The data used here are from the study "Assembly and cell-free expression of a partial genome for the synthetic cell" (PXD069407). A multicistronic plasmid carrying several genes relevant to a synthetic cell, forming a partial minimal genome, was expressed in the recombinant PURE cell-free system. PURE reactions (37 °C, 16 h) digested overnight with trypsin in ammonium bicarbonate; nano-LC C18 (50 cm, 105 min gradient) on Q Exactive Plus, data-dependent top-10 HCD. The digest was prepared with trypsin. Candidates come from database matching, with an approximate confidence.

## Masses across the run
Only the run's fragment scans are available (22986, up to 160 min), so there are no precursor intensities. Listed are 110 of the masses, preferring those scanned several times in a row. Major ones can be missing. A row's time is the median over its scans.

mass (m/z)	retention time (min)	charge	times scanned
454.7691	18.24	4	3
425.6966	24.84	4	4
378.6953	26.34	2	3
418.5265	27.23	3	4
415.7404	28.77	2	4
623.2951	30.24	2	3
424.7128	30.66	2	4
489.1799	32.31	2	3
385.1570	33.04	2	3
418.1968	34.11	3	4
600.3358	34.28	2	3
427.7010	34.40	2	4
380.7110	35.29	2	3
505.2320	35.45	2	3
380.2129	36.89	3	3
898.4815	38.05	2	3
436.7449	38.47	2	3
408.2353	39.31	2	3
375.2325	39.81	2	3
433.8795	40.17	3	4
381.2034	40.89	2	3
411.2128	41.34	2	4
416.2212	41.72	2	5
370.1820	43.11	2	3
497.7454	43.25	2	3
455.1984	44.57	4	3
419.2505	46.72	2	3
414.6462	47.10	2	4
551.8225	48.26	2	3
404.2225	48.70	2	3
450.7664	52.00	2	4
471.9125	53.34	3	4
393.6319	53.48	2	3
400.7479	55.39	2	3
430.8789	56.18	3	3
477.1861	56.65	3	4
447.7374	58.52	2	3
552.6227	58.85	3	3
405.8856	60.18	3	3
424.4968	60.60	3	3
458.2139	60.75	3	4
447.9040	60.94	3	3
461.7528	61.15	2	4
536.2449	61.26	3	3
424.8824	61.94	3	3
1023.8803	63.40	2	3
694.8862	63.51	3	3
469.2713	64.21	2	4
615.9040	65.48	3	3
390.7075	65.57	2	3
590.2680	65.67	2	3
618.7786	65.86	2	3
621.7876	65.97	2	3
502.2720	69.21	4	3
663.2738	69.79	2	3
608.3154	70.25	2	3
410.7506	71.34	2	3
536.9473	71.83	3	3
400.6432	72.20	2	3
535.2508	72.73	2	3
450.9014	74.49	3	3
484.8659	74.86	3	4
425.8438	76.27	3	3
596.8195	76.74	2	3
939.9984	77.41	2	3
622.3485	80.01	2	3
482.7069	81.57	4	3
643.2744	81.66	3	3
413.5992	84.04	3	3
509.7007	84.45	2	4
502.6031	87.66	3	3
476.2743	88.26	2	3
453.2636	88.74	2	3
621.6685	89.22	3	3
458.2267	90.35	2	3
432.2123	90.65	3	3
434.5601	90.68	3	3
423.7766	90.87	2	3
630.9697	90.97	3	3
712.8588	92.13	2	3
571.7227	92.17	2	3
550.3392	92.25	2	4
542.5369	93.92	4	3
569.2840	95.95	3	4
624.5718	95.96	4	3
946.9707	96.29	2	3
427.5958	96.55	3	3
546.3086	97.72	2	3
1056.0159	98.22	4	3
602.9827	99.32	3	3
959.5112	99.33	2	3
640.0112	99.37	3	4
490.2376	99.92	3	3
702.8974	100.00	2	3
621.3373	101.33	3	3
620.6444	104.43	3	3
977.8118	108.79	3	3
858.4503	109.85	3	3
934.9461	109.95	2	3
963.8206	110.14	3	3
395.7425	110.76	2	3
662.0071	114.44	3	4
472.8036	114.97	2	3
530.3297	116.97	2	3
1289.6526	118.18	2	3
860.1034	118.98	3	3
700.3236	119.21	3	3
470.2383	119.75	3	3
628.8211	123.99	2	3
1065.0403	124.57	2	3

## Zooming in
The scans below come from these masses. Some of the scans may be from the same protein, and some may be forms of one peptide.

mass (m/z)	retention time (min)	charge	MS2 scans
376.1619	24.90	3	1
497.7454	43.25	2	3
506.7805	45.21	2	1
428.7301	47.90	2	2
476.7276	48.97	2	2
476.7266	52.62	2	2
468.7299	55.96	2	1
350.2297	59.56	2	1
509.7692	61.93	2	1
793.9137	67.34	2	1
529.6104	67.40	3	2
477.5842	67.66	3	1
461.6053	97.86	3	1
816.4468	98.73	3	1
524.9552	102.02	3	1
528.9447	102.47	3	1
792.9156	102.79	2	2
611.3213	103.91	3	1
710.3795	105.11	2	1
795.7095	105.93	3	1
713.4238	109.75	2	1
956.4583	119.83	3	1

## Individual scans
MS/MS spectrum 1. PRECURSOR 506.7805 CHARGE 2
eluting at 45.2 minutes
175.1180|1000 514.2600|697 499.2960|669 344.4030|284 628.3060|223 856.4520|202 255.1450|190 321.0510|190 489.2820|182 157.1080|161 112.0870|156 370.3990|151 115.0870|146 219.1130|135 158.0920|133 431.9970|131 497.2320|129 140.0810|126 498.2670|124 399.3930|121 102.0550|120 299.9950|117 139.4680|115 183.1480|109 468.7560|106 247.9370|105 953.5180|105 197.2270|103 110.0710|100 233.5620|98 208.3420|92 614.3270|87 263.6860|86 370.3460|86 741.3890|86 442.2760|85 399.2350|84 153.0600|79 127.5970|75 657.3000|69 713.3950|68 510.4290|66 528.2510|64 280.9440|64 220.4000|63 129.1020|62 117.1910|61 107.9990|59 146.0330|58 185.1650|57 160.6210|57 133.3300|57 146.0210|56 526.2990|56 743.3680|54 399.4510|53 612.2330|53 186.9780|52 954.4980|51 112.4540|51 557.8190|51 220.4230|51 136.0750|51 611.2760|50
Likeliest peptide: RLEDNLPR (99%)
From: Glycine--tRNA ligase beta subunit (glyS, P00961, Escherichia coli)
Peak identities: 175.1180: y1+ | 514.2600: b4+ | 499.2960: y4+ | 628.3060: b5+ | 856.4520: y7+ | 255.1450: y2-NH3+ | 157.1080: y1-H2O+ | 112.0870: Imm-R-NH3 | 158.0920: y1-NH3+ | 497.2320: b4-NH3+ | 498.2670: p-NH3++ | 102.0550: Imm-E | 614.3270: y5+ | 741.3890: b6+ | 399.2350: b3+ | 713.3950: a6+ | 743.3680: y6+ | 611.2760: b5-NH3+

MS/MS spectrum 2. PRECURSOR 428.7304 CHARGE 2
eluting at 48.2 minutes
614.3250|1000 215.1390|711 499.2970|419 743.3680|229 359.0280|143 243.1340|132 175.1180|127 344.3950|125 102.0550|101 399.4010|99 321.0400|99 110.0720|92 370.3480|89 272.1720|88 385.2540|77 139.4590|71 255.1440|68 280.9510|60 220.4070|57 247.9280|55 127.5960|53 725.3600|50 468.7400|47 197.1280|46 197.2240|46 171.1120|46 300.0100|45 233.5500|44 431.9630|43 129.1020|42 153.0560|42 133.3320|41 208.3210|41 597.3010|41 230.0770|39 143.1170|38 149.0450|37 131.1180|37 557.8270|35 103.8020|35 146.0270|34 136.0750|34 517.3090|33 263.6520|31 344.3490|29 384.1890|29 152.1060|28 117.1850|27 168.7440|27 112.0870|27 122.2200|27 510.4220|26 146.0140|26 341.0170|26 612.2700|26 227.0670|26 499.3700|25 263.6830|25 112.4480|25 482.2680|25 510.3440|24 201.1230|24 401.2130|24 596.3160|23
Relative to scan 1, this peptide measures about 156.10 Da lighter. Recurring here: scan 1's y1+, y4+, y5+ and y6+. Moved by the same mass: that scan's b3+ to 243.1340 (b2+ here).
Likeliest peptide: LEDNLPR (99%)
From: Glycine--tRNA ligase beta subunit (glyS, P00961, Escherichia coli)
Peak identities: 614.3250: y5+ | 215.1390: a2+ | 499.2970: y4+ | 743.3680: y6+ | 243.1340: b2+ | 175.1180: y1+ | 102.0550: Imm-E | 272.1720: y2+ | 385.2540: y3+ | 255.1440: y2-NH3+ | 725.3600: y6-H2O+ | 597.3010: y5-NH3+ | 230.0770: internal-DN | 112.0870: Imm-R-NH3 | 482.2680: y4-NH3+ | 596.3160: y5-H2O+

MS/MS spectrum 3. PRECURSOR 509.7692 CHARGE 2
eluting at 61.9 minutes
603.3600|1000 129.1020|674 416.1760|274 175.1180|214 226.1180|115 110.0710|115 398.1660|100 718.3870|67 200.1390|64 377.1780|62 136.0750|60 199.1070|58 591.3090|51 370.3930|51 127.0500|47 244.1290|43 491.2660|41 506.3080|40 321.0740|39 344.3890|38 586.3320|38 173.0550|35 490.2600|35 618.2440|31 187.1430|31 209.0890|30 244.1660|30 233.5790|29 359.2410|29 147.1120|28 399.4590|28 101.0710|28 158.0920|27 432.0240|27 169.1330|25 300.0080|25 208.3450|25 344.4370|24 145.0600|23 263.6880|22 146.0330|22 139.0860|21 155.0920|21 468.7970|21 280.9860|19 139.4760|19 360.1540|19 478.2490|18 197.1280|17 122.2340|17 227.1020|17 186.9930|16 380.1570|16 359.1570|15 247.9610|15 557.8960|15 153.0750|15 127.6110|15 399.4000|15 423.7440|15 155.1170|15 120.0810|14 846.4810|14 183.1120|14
Likeliest peptide: GDKDPFALR (99%)
From: Glycine--tRNA ligase beta subunit (glyS, P00961, Escherichia coli)
Peak identities: 603.3600: y5+ | 416.1760: b4+ | 175.1180: y1+ | 398.1660: b4-H2O+ | 718.3870: y6+ | 244.1290: internal-DK | 506.3080: y4+ | 586.3320: y5-NH3+ | 173.0550: b2+ | 359.2410: y3+ | 158.0920: y1-NH3+ | 145.0600: a2+ | 360.1540: internal-DPF | 359.1570: internal-DKD | 423.7440: y7++ | 120.0810: Imm-F | 846.4810: y7+

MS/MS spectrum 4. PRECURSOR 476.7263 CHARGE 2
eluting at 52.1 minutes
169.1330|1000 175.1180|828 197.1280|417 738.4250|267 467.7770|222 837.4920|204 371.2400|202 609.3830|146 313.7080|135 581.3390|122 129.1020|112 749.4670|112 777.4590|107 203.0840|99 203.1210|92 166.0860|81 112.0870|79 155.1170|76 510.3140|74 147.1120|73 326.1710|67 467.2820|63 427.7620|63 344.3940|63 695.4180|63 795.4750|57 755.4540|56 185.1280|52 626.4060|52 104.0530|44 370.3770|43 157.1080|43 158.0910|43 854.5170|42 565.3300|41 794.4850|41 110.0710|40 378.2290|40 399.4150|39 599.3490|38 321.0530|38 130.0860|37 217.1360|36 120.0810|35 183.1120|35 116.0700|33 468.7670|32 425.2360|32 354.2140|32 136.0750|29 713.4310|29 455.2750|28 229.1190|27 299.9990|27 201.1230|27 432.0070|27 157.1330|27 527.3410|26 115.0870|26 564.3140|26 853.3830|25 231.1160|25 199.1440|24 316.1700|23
Likeliest peptide: VMVM(ox)VDDK (90%)
From: Glycine--tRNA ligase beta subunit (glyS, P00961, Escherichia coli)
Peak identities: 129.1020: y1-H2O+ | 203.1210: a2+ | 147.1120: y1+ | 104.0530: Imm-M | 130.0860: y1-NH3+ | 853.3830: y7+ | 231.1160: b2+

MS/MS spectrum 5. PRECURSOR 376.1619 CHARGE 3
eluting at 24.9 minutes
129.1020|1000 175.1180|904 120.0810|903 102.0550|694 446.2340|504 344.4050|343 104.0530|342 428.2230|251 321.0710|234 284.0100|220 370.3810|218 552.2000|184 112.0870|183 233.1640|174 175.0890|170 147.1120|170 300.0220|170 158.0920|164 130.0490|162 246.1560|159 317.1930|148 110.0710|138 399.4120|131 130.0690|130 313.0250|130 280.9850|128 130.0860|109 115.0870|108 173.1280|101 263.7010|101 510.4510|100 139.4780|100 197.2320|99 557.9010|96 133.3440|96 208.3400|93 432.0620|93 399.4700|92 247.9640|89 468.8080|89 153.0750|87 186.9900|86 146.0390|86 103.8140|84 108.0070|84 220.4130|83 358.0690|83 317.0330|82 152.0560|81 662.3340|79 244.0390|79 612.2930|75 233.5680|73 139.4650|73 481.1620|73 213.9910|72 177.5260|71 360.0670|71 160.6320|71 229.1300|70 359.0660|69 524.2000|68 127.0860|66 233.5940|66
Likeliest peptide: IKADAEEAAR and an iron(III) ion in place of three protons (+52.911 Da), position not fixed by the fragments (90%)
From: Glycine--tRNA ligase beta subunit (glyS, P00961, Escherichia coli)
Peak identities: 175.1180: y1+ | 102.0550: Imm-E | 446.2340: y4+ | 428.2230: y4-H2O+ | 552.2000: b5+ | 112.0870: Imm-R-NH3 | 158.0920: y1-NH3+ | 246.1560: y2+ | 317.1930: y3+ | 481.1620: b4+ | 229.1300: y2-NH3+ | 524.2000: a5+

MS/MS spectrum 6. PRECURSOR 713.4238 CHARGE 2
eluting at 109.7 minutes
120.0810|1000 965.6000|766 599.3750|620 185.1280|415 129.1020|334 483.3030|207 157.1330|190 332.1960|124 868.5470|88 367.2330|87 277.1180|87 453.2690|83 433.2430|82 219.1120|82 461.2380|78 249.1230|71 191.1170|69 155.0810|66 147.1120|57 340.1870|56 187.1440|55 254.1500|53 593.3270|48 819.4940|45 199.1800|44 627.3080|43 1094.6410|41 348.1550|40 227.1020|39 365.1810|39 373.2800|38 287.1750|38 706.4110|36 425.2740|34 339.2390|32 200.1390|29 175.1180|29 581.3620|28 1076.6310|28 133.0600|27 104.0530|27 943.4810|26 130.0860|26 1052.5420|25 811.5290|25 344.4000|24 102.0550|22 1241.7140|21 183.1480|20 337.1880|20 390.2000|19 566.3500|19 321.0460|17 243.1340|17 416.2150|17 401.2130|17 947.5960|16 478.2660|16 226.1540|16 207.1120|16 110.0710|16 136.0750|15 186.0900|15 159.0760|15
Likeliest peptide: LAFEPGVIPELLK (99%)
From: Histidine biosynthesis bifunctional protein HisB (hisB, Q9S5G5, Escherichia coli) (or a close relative)
Peak identities: 120.0810: Imm-F | 965.6000: y9+ | 599.3750: y5+ | 185.1280: b2+ | 129.1020: y1-H2O+ | 483.3030: y9++ | 157.1330: a2+ | 332.1960: b3+ | 868.5470: y8+ | 367.2330: internal-PGVI | 277.1180: internal-FE | 453.2690: internal-IPEL | 433.2430: a4+ | 219.1120: internal-AF | 461.2380: b4+ | 249.1230: internal-FE-CO | 191.1170: internal-AF-CO | 155.0810: internal-PG | 147.1120: y1+ | 340.1870: internal-IPE | 254.1500: internal-PGV | 593.3270: internal-PGVIPE | 1094.6410: y10+ | 348.1550: internal-AFE | 227.1020: internal-EP | 373.2800: y3+ | 581.3620: y5-H2O+ | 1076.6310: y10-H2O+ | 130.0860: y1-NH3+ | 811.5290: y7+ | 102.0550: Imm-E | 1241.7140: y11+ | 243.1340: internal-EL | 947.5960: y9-H2O+

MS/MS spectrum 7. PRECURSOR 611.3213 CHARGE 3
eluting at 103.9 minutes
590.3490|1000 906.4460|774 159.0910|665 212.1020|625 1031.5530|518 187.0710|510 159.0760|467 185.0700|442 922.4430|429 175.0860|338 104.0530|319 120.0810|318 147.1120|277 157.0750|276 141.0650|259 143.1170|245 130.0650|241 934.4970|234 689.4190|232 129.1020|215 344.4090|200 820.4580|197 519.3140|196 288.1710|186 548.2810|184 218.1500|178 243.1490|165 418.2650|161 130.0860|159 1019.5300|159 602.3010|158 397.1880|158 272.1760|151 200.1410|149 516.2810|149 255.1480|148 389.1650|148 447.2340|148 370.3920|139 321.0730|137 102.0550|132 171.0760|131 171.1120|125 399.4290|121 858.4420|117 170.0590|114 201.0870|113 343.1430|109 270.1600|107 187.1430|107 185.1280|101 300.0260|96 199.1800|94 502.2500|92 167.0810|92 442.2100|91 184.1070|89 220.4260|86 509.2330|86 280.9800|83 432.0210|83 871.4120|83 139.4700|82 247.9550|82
Likeliest peptide: GESTEALLPNMVATSLAK (99%)
From: Glycine--tRNA ligase beta subunit (glyS, P00961, Escherichia coli)
Peak identities: 590.3490: y6+ | 1031.5530: y10+ | 187.0710: b2+ | 159.0760: a2+ | 104.0530: Imm-M | 147.1120: y1+ | 934.4970: y9+ | 689.4190: y7+ | 129.1020: y1-H2O+ | 820.4580: y8+ | 519.3140: y5+ | 218.1500: y2+ | 418.2650: y4+ | 130.0860: y1-NH3+ | 200.1410: y2-H2O+ | 516.2810: y10++ | 389.1650: internal-STEA | 102.0550: Imm-E | 343.1430: internal-PNM | 442.2100: internal-PNMV

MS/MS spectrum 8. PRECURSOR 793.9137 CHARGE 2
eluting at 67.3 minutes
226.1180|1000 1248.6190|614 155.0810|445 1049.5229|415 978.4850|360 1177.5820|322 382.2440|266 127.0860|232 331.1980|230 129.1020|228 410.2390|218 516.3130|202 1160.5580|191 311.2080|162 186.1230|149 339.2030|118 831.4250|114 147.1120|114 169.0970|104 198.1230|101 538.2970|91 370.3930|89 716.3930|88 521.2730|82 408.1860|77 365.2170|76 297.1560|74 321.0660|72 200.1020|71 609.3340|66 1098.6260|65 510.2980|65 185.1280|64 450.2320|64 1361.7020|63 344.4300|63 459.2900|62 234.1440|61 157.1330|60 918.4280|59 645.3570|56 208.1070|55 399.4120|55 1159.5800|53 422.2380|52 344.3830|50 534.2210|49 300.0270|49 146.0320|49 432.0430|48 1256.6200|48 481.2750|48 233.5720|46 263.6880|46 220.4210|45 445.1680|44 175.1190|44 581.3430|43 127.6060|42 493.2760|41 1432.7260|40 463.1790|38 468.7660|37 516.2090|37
Likeliest peptide: GPAIAQAFDAEGKPSK (99%)
From: Glycine--tRNA ligase beta subunit (glyS, P00961, Escherichia coli)
Peak identities: 226.1180: b3+ | 1248.6190: y12+ | 155.0810: b2+ | 1049.5229: y10+ | 978.4850: y9+ | 1177.5820: y11+ | 382.2440: a5+ | 127.0860: a2+ | 331.1980: y3+ | 129.1020: y1-H2O+ | 410.2390: b5+ | 516.3130: y5+ | 1160.5580: y11-NH3+ | 311.2080: a4+ | 186.1230: internal-GK | 339.2030: b4+ | 831.4250: y8+ | 147.1120: y1+ | 169.0970: internal-PA | 198.1230: a3+ | 538.2970: b6+ | 716.3930: y7+ | 521.2730: b6-NH3+ | 200.1020: internal-AQ | 609.3340: b7+ | 185.1280: internal-AI | 1361.7020: y13+ | 459.2900: y4+ | 234.1440: y2+ | 157.1330: internal-AI-CO | 645.3570: y6+ | 208.1070: b3-H2O+ | 1159.5800: y11-H2O+ | 1256.6200: b13+ | 481.2750: internal-PAIAQ | 581.3430: a7+ | 463.1790: internal-FDAE

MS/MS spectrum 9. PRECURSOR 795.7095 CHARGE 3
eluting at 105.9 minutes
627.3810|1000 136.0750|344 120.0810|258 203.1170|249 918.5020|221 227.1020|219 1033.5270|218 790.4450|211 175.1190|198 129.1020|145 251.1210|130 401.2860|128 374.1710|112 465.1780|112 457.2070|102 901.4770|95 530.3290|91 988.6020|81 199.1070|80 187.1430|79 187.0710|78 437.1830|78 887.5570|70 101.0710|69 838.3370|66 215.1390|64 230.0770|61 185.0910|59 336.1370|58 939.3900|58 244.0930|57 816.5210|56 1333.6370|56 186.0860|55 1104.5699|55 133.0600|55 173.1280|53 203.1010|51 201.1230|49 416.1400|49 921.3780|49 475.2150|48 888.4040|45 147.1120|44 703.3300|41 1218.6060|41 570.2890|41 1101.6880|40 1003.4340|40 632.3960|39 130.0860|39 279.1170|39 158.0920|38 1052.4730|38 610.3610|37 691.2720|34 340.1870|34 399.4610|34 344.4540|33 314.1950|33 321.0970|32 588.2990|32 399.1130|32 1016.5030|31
Likeliest peptide: FMGEPEFTIDNADQYPEILR (99%)
From: Glycine--tRNA ligase beta subunit (glyS, P00961, Escherichia coli)
Peak identities: 627.3810: y5+ | 136.0750: Imm-Y | 120.0810: Imm-F | 918.5020: y7+ | 227.1020: internal-EP | 1033.5270: y8+ | 790.4450: y6+ | 175.1190: y1+ | 251.1210: a2+ | 401.2860: y3+ | 374.1710: internal-PEF | 465.1780: b4+ | 901.4770: y7-NH3+ | 530.3290: y4+ | 199.1070: internal-EP-CO | 187.1430: internal-TI-CO | 187.0710: internal-GE | 437.1830: a4+ | 101.0710: Imm-Q | 838.3370: b7+ | 215.1390: internal-TI | 230.0770: internal-DN | 336.1370: b3+ | 939.3900: b8+ | 244.0930: internal-DQ | 1333.6370: y11+ | 186.0860: internal-NA | 1104.5699: y9+ | 416.1400: internal-DNAD | 921.3780: b8-H2O+ | 475.2150: internal-PEFT | 703.3300: internal-PEFTID | 1218.6060: y10+ | 279.1170: b2+ | 158.0920: y1-NH3+ | 1052.4730: b9+ | 610.3610: y5-NH3+ | 691.2720: b6+ | 340.1870: internal-PEI | 314.1950: y5++ | 588.2990: internal-PEFTI | 1016.5030: y8-NH3+

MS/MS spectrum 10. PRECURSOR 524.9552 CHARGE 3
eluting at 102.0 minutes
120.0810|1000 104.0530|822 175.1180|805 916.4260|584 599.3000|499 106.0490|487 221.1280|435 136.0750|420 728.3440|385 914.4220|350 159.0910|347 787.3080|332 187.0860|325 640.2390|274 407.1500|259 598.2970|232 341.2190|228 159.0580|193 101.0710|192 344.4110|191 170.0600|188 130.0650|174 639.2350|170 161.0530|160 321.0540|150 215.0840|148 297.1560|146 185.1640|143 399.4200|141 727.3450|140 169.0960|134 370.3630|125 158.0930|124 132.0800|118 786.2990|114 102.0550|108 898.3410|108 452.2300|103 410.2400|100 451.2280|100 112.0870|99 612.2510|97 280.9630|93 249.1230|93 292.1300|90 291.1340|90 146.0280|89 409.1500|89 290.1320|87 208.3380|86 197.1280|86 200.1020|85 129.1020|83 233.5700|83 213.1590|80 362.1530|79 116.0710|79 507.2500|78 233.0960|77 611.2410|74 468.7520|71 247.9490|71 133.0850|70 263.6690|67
Likeliest peptide: TFLVEIGTEELPPK (60%); another sequence or form (40%)
From: Glycine--tRNA ligase beta subunit (glyS, P00961, Escherichia coli), if the peptide is right
Peak identities: 120.0810: Imm-F | 221.1280: a2+ | 341.2190: y3+ | 102.0550: Imm-E | 249.1230: b2+ | 129.1020: y1-H2O+

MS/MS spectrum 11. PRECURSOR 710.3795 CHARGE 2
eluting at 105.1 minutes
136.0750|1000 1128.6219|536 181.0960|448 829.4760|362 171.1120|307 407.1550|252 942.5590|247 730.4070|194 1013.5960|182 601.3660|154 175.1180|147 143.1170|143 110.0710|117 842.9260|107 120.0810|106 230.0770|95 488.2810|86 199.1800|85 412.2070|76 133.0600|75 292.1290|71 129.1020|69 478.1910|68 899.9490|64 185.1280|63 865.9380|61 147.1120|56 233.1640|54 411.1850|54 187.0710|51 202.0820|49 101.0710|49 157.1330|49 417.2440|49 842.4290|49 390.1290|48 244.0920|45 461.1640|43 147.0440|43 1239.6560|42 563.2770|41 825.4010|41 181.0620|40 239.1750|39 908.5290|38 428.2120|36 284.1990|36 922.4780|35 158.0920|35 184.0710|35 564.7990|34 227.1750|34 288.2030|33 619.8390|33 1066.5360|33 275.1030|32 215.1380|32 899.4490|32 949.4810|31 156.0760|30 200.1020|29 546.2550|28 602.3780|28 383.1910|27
Likeliest peptide: YQDALVELAELR (99%)
From: Glycine--tRNA ligase beta subunit (glyS, P00961, Escherichia coli)
Peak identities: 136.0750: Imm-Y | 1128.6219: y10+ | 829.4760: y7+ | 407.1550: b3+ | 942.5590: y8+ | 730.4070: y6+ | 1013.5960: y9+ | 601.3660: y5+ | 175.1180: y1+ | 488.2810: y4+ | 292.1290: b2+ | 478.1910: b4+ | 185.1280: internal-AL | 187.0710: internal-DA | 101.0710: Imm-Q | 157.1330: internal-AL-CO | 417.2440: y3+ | 390.1290: b3-NH3+ | 244.0920: internal-QD | 461.1640: b4-NH3+ | 1239.6560: y11-NH3+ | 428.2120: internal-QDAL | 158.0920: y1-NH3+ | 288.2030: y2+ | 619.8390: y11-H2O++ | 275.1030: b2-NH3+

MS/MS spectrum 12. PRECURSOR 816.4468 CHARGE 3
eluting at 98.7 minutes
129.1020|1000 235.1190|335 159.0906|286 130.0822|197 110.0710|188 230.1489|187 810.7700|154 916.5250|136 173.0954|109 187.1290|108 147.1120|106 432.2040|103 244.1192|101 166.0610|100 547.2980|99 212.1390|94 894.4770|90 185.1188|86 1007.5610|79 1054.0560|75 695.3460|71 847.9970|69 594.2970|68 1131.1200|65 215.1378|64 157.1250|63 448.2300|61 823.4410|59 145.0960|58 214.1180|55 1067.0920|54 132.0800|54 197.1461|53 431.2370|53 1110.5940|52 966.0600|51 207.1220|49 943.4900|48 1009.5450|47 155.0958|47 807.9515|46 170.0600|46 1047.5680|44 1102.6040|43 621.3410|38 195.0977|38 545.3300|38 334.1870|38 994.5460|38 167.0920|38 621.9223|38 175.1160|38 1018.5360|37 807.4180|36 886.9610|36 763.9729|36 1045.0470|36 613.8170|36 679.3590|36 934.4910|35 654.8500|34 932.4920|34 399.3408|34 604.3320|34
Likeliest peptide: WGASDVHFVRPVHTVTLLLGDK (90%)
From: Glycine--tRNA ligase beta subunit (glyS, P00961, Escherichia coli)
Peak identities: 129.1020: y1-H2O+ | 159.0906: Imm-W | 110.0710: Imm-H | 810.7700: p-NH3+++ | 916.5250: y16++ | 147.1120: y1+ | 847.9970: y15++ | 1131.1200: y21++ | 1067.0920: y19++ | 966.0600: y17++ | 943.4900: b17-NH3++ | 1102.6040: y20++ | 545.3300: y5+ | 334.1870: internal-PVH

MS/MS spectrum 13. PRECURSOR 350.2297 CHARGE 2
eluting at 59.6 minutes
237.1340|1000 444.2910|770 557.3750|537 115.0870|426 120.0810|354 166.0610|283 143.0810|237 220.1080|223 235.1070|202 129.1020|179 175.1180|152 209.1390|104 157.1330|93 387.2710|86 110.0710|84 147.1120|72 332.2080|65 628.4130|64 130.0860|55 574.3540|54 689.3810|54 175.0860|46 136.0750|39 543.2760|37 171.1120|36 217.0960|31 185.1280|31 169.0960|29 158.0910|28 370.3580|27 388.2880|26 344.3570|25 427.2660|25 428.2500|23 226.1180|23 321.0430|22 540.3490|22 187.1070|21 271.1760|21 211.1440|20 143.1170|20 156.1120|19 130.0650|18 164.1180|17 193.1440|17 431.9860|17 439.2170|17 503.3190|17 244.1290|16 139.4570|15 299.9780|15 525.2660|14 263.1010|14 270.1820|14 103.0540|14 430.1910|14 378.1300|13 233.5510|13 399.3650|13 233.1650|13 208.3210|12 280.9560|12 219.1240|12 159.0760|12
Likeliest peptide: AALGVLR (99%)
From: Glycine--tRNA ligase beta subunit (glyS, P00961, Escherichia coli)
Peak identities: 444.2910: y4+ | 557.3750: y5+ | 115.0870: a2+ | 143.0810: b2+ | 175.1180: y1+ | 387.2710: y3+ | 628.4130: y6+ | 158.0910: y1-NH3+ | 427.2660: y4-NH3+ | 540.3490: y5-NH3+ | 271.1760: y2-NH3+ | 270.1820: internal-LGV
Looks chimeric with: VDFDADKLK, charge 3, m/z 350.85; its peaks: 147.1120: y1+ | 388.2880: y3+ | 503.3190: y4+ | 574.3540: y5+ | 689.3810: y6+

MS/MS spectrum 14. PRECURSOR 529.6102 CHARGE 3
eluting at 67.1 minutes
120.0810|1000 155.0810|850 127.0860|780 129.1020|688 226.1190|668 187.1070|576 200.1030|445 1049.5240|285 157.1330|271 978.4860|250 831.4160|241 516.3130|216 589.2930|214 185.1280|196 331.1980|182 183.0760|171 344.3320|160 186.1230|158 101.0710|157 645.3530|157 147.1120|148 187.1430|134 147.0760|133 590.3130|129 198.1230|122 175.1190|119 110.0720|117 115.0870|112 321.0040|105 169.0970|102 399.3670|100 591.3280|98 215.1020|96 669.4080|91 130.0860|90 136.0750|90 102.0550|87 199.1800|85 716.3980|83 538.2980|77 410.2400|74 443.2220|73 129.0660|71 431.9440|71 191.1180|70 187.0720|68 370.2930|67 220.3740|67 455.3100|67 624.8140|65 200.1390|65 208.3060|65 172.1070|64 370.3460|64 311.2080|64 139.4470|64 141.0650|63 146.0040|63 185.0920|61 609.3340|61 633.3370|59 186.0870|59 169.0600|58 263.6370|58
Same neutral mass as scan 8, in a different charge state and at about the same time. The peaks in common include that scan's y1+, y3+, y5+, y6+, y7+, y8+, y9+ and y10+.
Likeliest peptide: GPAIAQAFDAEGKPSK (99%)
From: Glycine--tRNA ligase beta subunit (glyS, P00961, Escherichia coli)
Peak identities: 120.0810: Imm-F | 155.0810: b2+ | 127.0860: a2+ | 129.1020: y1-H2O+ | 226.1190: b3+ | 200.1030: internal-AQ | 1049.5240: y10+ | 157.1330: internal-AI-CO | 978.4860: y9+ | 831.4160: y8+ | 516.3130: y5+ | 589.2930: y11++ | 185.1280: internal-AI | 331.1980: y3+ | 186.1230: internal-GK | 101.0710: Imm-Q | 645.3530: y6+ | 147.1120: y1+ | 198.1230: a3+ | 169.0970: internal-PA | 591.3280: b7-H2O+ | 130.0860: y1-NH3+ | 102.0550: Imm-E | 716.3980: y7+ | 538.2980: b6+ | 410.2400: b5+ | 187.0720: internal-DA | 624.8140: y12++ | 172.1070: internal-AQ-CO | 185.0920: internal-PS | 609.3340: b7+

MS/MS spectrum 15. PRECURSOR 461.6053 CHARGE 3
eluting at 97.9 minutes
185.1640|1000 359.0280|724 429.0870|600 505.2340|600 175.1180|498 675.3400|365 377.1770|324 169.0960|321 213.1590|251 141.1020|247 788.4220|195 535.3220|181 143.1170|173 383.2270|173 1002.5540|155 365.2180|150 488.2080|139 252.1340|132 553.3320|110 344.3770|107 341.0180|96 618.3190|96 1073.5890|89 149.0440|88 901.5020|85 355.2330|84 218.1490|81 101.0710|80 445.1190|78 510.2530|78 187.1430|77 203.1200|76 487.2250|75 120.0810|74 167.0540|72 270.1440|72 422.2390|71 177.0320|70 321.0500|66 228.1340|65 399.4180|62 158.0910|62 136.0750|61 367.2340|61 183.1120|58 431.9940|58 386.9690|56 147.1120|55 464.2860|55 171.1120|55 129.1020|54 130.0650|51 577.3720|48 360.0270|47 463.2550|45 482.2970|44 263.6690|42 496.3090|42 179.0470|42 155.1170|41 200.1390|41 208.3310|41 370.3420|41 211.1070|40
Likeliest peptide: VIPATILGIQSDR (99%)
From: Glycine--tRNA ligase beta subunit (glyS, P00961, Escherichia coli)
Peak identities: 185.1640: a2+ | 505.2340: y4+ | 175.1180: y1+ | 675.3400: y6+ | 377.1770: y3+ | 169.0960: internal-PA | 213.1590: b2+ | 141.1020: internal-PA-CO | 788.4220: y7+ | 143.1170: internal-LG-CO | 383.2270: internal-IPAT | 1002.5540: y9+ | 488.2080: y4-NH3+ | 252.1340: internal-PAT-H2O | 553.3320: internal-PATILG | 618.3190: y5+ | 1073.5890: y10+ | 901.5020: y8+ | 101.0710: Imm-Q | 487.2250: y4-H2O+ | 270.1440: internal-PAT | 158.0910: y1-NH3+ | 464.2860: b5-H2O+ | 171.1120: internal-LG | 577.3720: b6-H2O+ | 482.2970: b5+ | 496.3090: internal-PATIL

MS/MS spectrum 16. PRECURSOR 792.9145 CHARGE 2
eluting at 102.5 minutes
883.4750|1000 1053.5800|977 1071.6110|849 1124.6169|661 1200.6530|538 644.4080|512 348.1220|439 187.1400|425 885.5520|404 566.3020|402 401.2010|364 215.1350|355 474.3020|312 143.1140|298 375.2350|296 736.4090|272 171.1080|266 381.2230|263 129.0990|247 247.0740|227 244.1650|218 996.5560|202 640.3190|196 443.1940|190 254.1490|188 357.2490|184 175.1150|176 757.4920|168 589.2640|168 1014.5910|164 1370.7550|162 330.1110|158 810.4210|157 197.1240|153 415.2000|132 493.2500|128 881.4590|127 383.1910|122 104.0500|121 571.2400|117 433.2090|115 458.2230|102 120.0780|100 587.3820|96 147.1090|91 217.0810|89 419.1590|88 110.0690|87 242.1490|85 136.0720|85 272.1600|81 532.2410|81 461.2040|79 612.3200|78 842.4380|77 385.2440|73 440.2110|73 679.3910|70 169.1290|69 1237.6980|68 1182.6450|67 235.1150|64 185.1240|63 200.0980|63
Likeliest peptide: MDTLAGIFGIGQHPK (99%)
From: Glycine--tRNA ligase beta subunit (glyS, P00961, Escherichia coli)
Peak identities: 883.4750: y8+ | 1053.5800: y10+ | 1124.6169: y11+ | 348.1220: b3+ | 566.3020: y5+ | 401.2010: internal-DTLA | 736.4090: y7+ | 381.2230: y3+ | 247.0740: b2+ | 244.1650: y2+ | 996.5560: y9+ | 443.1940: b4-H2O+ | 589.2640: b6+ | 330.1110: b3-H2O+ | 104.0500: Imm-M | 433.2090: a4+ | 120.0780: Imm-F | 217.0810: internal-DT | 110.0690: Imm-H | 242.1490: internal-LAG | 532.2410: b5+ | 461.2040: b4+ | 679.3910: y6+ | 1237.6980: y12+
Looks chimeric with: LTGLEGEQLGIVSLR, charge 2, m/z 792.95; its peaks: 272.1600: b3+ | 375.2350: y3+ | 385.2440: b4+ | 474.3020: y4+ | 587.3820: y5+ | 644.4080: y6+ | 757.4920: y7+ | 885.5520: y8+ | 1014.5910: y9+ | 1071.6110: y10+ | 1200.6530: y11+ | 1370.7550: y13+

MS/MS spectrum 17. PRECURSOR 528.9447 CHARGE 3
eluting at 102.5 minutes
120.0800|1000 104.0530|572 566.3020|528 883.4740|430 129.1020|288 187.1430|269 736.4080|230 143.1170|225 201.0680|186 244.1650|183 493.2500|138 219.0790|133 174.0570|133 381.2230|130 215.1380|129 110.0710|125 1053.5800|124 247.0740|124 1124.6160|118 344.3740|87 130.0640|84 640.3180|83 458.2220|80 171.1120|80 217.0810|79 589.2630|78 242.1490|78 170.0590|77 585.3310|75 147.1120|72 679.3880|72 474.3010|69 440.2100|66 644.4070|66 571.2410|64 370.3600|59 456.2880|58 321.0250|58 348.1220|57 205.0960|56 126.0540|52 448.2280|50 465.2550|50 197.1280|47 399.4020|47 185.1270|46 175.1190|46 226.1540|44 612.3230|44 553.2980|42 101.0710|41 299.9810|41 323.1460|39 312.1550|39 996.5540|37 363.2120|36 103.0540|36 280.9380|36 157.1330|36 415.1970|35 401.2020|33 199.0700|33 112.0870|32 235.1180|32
The same neutral mass as scan 16, at another charge and at about the same time. The peaks in common include that scan's y3+, y5+, y6+, y7+, y8+, y9+, y10+ and y11+.
Likeliest peptide: MDTLAGIFGIGQHPK (99%)
From: Glycine--tRNA ligase beta subunit (glyS, P00961, Escherichia coli)
Peak identities: 120.0800: Imm-F | 104.0530: Imm-M | 566.3020: y5+ | 883.4740: y8+ | 129.1020: y1-H2O+ | 187.1430: internal-TL-CO | 736.4080: y7+ | 143.1170: internal-GI-CO | 244.1650: y2+ | 219.0790: a2+ | 381.2230: y3+ | 215.1380: internal-TL | 110.0710: Imm-H | 1053.5800: y10+ | 247.0740: b2+ | 1124.6160: y11+ | 171.1120: internal-GI | 217.0810: internal-DT | 589.2630: b6+ | 242.1490: internal-LAG | 147.1120: y1+ | 679.3880: y6+ | 348.1220: b3+ | 205.0960: internal-FG | 197.1280: internal-TL-H2O | 185.1270: internal-LA | 226.1540: y2-H2O+ | 101.0710: Imm-Q | 323.1460: internal-GQH | 996.5540: y9+ | 363.2120: y3-H2O+ | 157.1330: internal-LA-CO | 401.2020: internal-DTLA | 199.0700: internal-DT-H2O | 235.1180: internal-HP

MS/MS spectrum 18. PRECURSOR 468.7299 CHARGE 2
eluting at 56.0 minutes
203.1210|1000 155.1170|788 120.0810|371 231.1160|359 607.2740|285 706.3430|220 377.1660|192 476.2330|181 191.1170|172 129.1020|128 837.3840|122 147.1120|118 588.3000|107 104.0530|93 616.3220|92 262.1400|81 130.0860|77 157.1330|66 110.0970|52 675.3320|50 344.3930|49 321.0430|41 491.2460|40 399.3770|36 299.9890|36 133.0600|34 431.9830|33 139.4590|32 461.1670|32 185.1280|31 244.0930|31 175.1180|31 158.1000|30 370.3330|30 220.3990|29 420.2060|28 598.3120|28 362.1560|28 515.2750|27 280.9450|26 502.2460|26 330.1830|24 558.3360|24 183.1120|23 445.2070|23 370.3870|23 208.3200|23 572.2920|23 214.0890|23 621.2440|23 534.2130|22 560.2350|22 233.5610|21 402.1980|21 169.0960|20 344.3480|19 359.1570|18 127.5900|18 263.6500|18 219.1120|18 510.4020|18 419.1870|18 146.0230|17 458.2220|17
Compared with scan 4, this peptide measures about 15.99 Da lighter. Recurring here: that scan's b2+ and y1+. Shifted by that mass: scan 4's y7+ to 837.3840.
Likeliest peptide: VMVMVDDK (99%)
From: Glycine--tRNA ligase beta subunit (glyS, P00961, Escherichia coli)
Peak identities: 203.1210: a2+ | 231.1160: b2+ | 607.2740: y5+ | 706.3430: y6+ | 377.1660: y3+ | 476.2330: y4+ | 129.1020: y1-H2O+ | 837.3840: y7+ | 147.1120: y1+ | 104.0530: Imm-M | 262.1400: y2+ | 130.0860: y1-NH3+ | 461.1670: internal-MVDD | 362.1560: internal-MVM | 330.1830: b3+ | 359.1570: y3-H2O+ | 458.2220: y4-H2O+
Looks chimeric with: MRLNTLSPAEGSK, charge 3, m/z 468.58; its peaks: 420.2060: y4+ | 491.2460: y5+ | 515.2750: b4+ | 588.3000: y6+ | 616.3220: b5+ | 675.3320: y7+

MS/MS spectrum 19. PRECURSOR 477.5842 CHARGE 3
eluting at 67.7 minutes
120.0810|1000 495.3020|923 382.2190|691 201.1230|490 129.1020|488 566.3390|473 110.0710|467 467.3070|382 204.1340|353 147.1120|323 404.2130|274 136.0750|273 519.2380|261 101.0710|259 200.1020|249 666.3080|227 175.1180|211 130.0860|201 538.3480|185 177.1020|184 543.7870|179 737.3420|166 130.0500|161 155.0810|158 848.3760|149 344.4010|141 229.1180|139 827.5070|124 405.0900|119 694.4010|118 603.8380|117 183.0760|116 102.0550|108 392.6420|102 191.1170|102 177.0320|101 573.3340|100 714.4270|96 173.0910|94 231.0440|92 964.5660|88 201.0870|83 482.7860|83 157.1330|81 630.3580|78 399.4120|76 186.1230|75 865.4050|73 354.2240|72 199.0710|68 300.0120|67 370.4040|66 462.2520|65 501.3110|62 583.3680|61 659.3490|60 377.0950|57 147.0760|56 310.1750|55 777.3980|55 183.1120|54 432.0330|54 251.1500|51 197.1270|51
Likeliest peptide: RGPAIAQAFDAEGK (99%)
From: Glycine--tRNA ligase beta subunit (glyS, P00961, Escherichia coli)
Peak identities: 120.0810: Imm-F | 495.3020: b5+ | 382.2190: b4+ | 129.1020: y1-H2O+ | 566.3390: b6+ | 467.3070: a5+ | 204.1340: y2+ | 147.1120: y1+ | 404.2130: y4+ | 519.2380: y5+ | 101.0710: Imm-Q | 200.1020: internal-AQ | 666.3080: y6+ | 130.0860: y1-NH3+ | 538.3480: a6+ | 737.3420: y7+ | 155.0810: internal-GP | 848.3760: y8-NH3+ | 694.4010: b7+ | 183.0760: internal-AE-H2O | 102.0550: Imm-E | 173.0910: internal-AE-CO | 201.0870: internal-AE | 186.1230: y2-H2O+ | 865.4050: y8+ | 354.2240: a4+

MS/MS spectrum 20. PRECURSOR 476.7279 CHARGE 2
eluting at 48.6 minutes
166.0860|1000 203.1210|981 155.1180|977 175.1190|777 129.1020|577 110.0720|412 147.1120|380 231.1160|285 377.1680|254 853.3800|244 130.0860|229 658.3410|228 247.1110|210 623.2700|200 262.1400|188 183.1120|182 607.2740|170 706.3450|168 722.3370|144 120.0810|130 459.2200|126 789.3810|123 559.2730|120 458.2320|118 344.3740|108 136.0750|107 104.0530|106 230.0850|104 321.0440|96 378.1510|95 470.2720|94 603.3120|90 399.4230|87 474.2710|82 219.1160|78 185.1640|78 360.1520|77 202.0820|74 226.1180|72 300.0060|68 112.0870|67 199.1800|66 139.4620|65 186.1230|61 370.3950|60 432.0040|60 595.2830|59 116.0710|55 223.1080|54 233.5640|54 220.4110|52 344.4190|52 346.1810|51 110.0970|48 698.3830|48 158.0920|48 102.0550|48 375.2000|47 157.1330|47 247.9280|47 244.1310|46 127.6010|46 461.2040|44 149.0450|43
Compared with scan 18, the neutral mass is about 16.00 Da heavier. Recurring here: that scan's y1+, y2+, y3+, y5+ and y6+. Shifted by that mass: that scan's b2+ to 247.1110, b3+ to 346.1810, y7+ to 853.3800.
Likeliest peptide: VM(ox)VMVDDK (95%); VMVM(ox)VDDK (5%)
From: Glycine--tRNA ligase beta subunit (glyS, P00961, Escherichia coli)
Peak identities under the best match: 129.1020: y1-H2O+ | 147.1120: y1+ | 377.1680: y3+ | 853.3800: y7+ | 130.0860: y1-NH3+ | 247.1110: b2+ | 262.1400: y2+ | 183.1120: b2-CH4SO+ | 607.2740: y5+ | 706.3450: y6+ | 789.3810: y7-CH4SO+ | 104.0530: Imm-M | 378.1510: internal-M(ox)VM | 219.1160: a2+ | 346.1810: b3+ | 244.1310: y2-H2O+

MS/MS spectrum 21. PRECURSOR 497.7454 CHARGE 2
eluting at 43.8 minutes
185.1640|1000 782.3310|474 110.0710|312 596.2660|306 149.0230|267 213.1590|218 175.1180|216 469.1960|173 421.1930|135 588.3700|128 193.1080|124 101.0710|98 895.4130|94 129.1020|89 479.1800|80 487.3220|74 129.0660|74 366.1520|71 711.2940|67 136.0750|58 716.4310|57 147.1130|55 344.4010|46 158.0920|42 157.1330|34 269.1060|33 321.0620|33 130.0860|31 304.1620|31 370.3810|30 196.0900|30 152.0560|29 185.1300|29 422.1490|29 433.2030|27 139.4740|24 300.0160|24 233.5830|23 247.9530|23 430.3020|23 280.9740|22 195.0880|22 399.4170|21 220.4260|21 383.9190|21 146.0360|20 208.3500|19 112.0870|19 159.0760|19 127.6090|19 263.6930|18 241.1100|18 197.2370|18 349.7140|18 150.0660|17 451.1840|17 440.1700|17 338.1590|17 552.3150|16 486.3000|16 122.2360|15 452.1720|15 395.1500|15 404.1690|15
Likeliest peptide: VIADYEER (99%)
From: Glycine--tRNA ligase beta subunit (glyS, P00961, Escherichia coli)
Peak identities: 185.1640: a2+ | 782.3310: y6+ | 596.2660: y4+ | 213.1590: b2+ | 175.1180: y1+ | 895.4130: y7+ | 711.2940: y5+ | 136.0750: Imm-Y | 158.0920: y1-NH3+ | 157.1330: internal-IA-CO | 304.1620: y2+ | 185.1300: internal-IA | 433.2030: y3+ | 112.0870: Imm-R-NH3

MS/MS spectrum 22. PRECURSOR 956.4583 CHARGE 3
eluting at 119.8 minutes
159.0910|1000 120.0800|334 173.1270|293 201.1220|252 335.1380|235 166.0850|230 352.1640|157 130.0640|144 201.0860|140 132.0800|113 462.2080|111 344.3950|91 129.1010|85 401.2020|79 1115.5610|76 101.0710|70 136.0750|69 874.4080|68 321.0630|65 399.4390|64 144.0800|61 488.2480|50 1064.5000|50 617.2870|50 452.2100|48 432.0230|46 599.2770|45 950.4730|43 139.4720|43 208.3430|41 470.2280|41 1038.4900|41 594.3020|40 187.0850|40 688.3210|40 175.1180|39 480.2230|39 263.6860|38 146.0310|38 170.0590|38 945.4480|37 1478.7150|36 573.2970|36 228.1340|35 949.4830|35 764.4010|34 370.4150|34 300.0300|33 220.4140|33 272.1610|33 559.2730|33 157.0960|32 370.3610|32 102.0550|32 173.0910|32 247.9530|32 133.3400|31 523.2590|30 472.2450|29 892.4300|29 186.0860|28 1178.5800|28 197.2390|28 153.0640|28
Likeliest peptide: SLAESFAANFTAELDNAGLAHGTVQWF (90%)
From: Glycine--tRNA ligase beta subunit (glyS, P00961, Escherichia coli)
Peak identities: 159.0910: Imm-W | 120.0800: Imm-F | 173.1270: a2+ | 201.1220: b2+ | 166.0850: y1+ | 352.1640: y2+ | 201.0860: internal-AE | 401.2020: b4+ | 1115.5610: y10+ | 101.0710: Imm-Q | 874.4080: y7+ | 617.2870: b6-H2O+ | 950.4730: p-H2O+++ | 470.2280: b5-H2O+ | 1038.4900: b10+ | 688.3210: b7-H2O+ | 480.2230: y3+ | 945.4480: y8+ | 228.1340: internal-VQ | 272.1610: b3+ | 102.0550: Imm-E | 173.0910: internal-TA | 186.0860: internal-AN

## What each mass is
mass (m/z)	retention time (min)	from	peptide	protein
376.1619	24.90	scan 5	IKADAEEAAR plus an iron(III) ion in place of three protons (+52.911 Da), site not determined	glyS
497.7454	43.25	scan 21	VIADYEER	glyS
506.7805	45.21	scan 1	RLEDNLPR	glyS
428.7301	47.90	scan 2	LEDNLPR	glyS
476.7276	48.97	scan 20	VM(ox)VMVDDK (site uncertain)	glyS
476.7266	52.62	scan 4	VMVM(ox)VDDK	glyS
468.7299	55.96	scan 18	VMVMVDDK	glyS
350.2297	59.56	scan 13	AALGVLR	glyS
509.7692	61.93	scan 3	GDKDPFALR	glyS
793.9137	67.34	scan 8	GPAIAQAFDAEGKPSK	glyS
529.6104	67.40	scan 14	GPAIAQAFDAEGKPSK	glyS
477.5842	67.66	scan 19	RGPAIAQAFDAEGK	glyS
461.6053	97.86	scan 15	VIPATILGIQSDR	glyS
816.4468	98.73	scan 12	WGASDVHFVRPVHTVTLLLGDK	glyS
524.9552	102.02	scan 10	TFLVEIGTEELPPK (uncertain)	glyS, if the peptide is right
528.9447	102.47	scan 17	MDTLAGIFGIGQHPK	glyS
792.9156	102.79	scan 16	MDTLAGIFGIGQHPK	glyS
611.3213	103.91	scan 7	GESTEALLPNMVATSLAK	glyS
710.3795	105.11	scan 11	YQDALVELAELR	glyS
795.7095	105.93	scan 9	FMGEPEFTIDNADQYPEILR	glyS
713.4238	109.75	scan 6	LAFEPGVIPELLK	hisB (or a close relative)
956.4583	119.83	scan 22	SLAESFAANFTAELDNAGLAHGTVQWF	glyS

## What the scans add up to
- Scans 1, 2, 3, 4, 5, 7, 8, 9, 11, 12, 13, 14, 15, 16, 17, 18, 19, 20, 21 and 22: 16 peptides of Glycine--tRNA ligase beta subunit (glyS, P00961, Escherichia coli). These scans cover residues 22-48, 73-89, 124-141, 150-184, 191-210, 215-222, 226-235, 341-348, 458-481, 483-489, 634-645 and 655-662 of its 689 residues. Scan 10 may belong here too.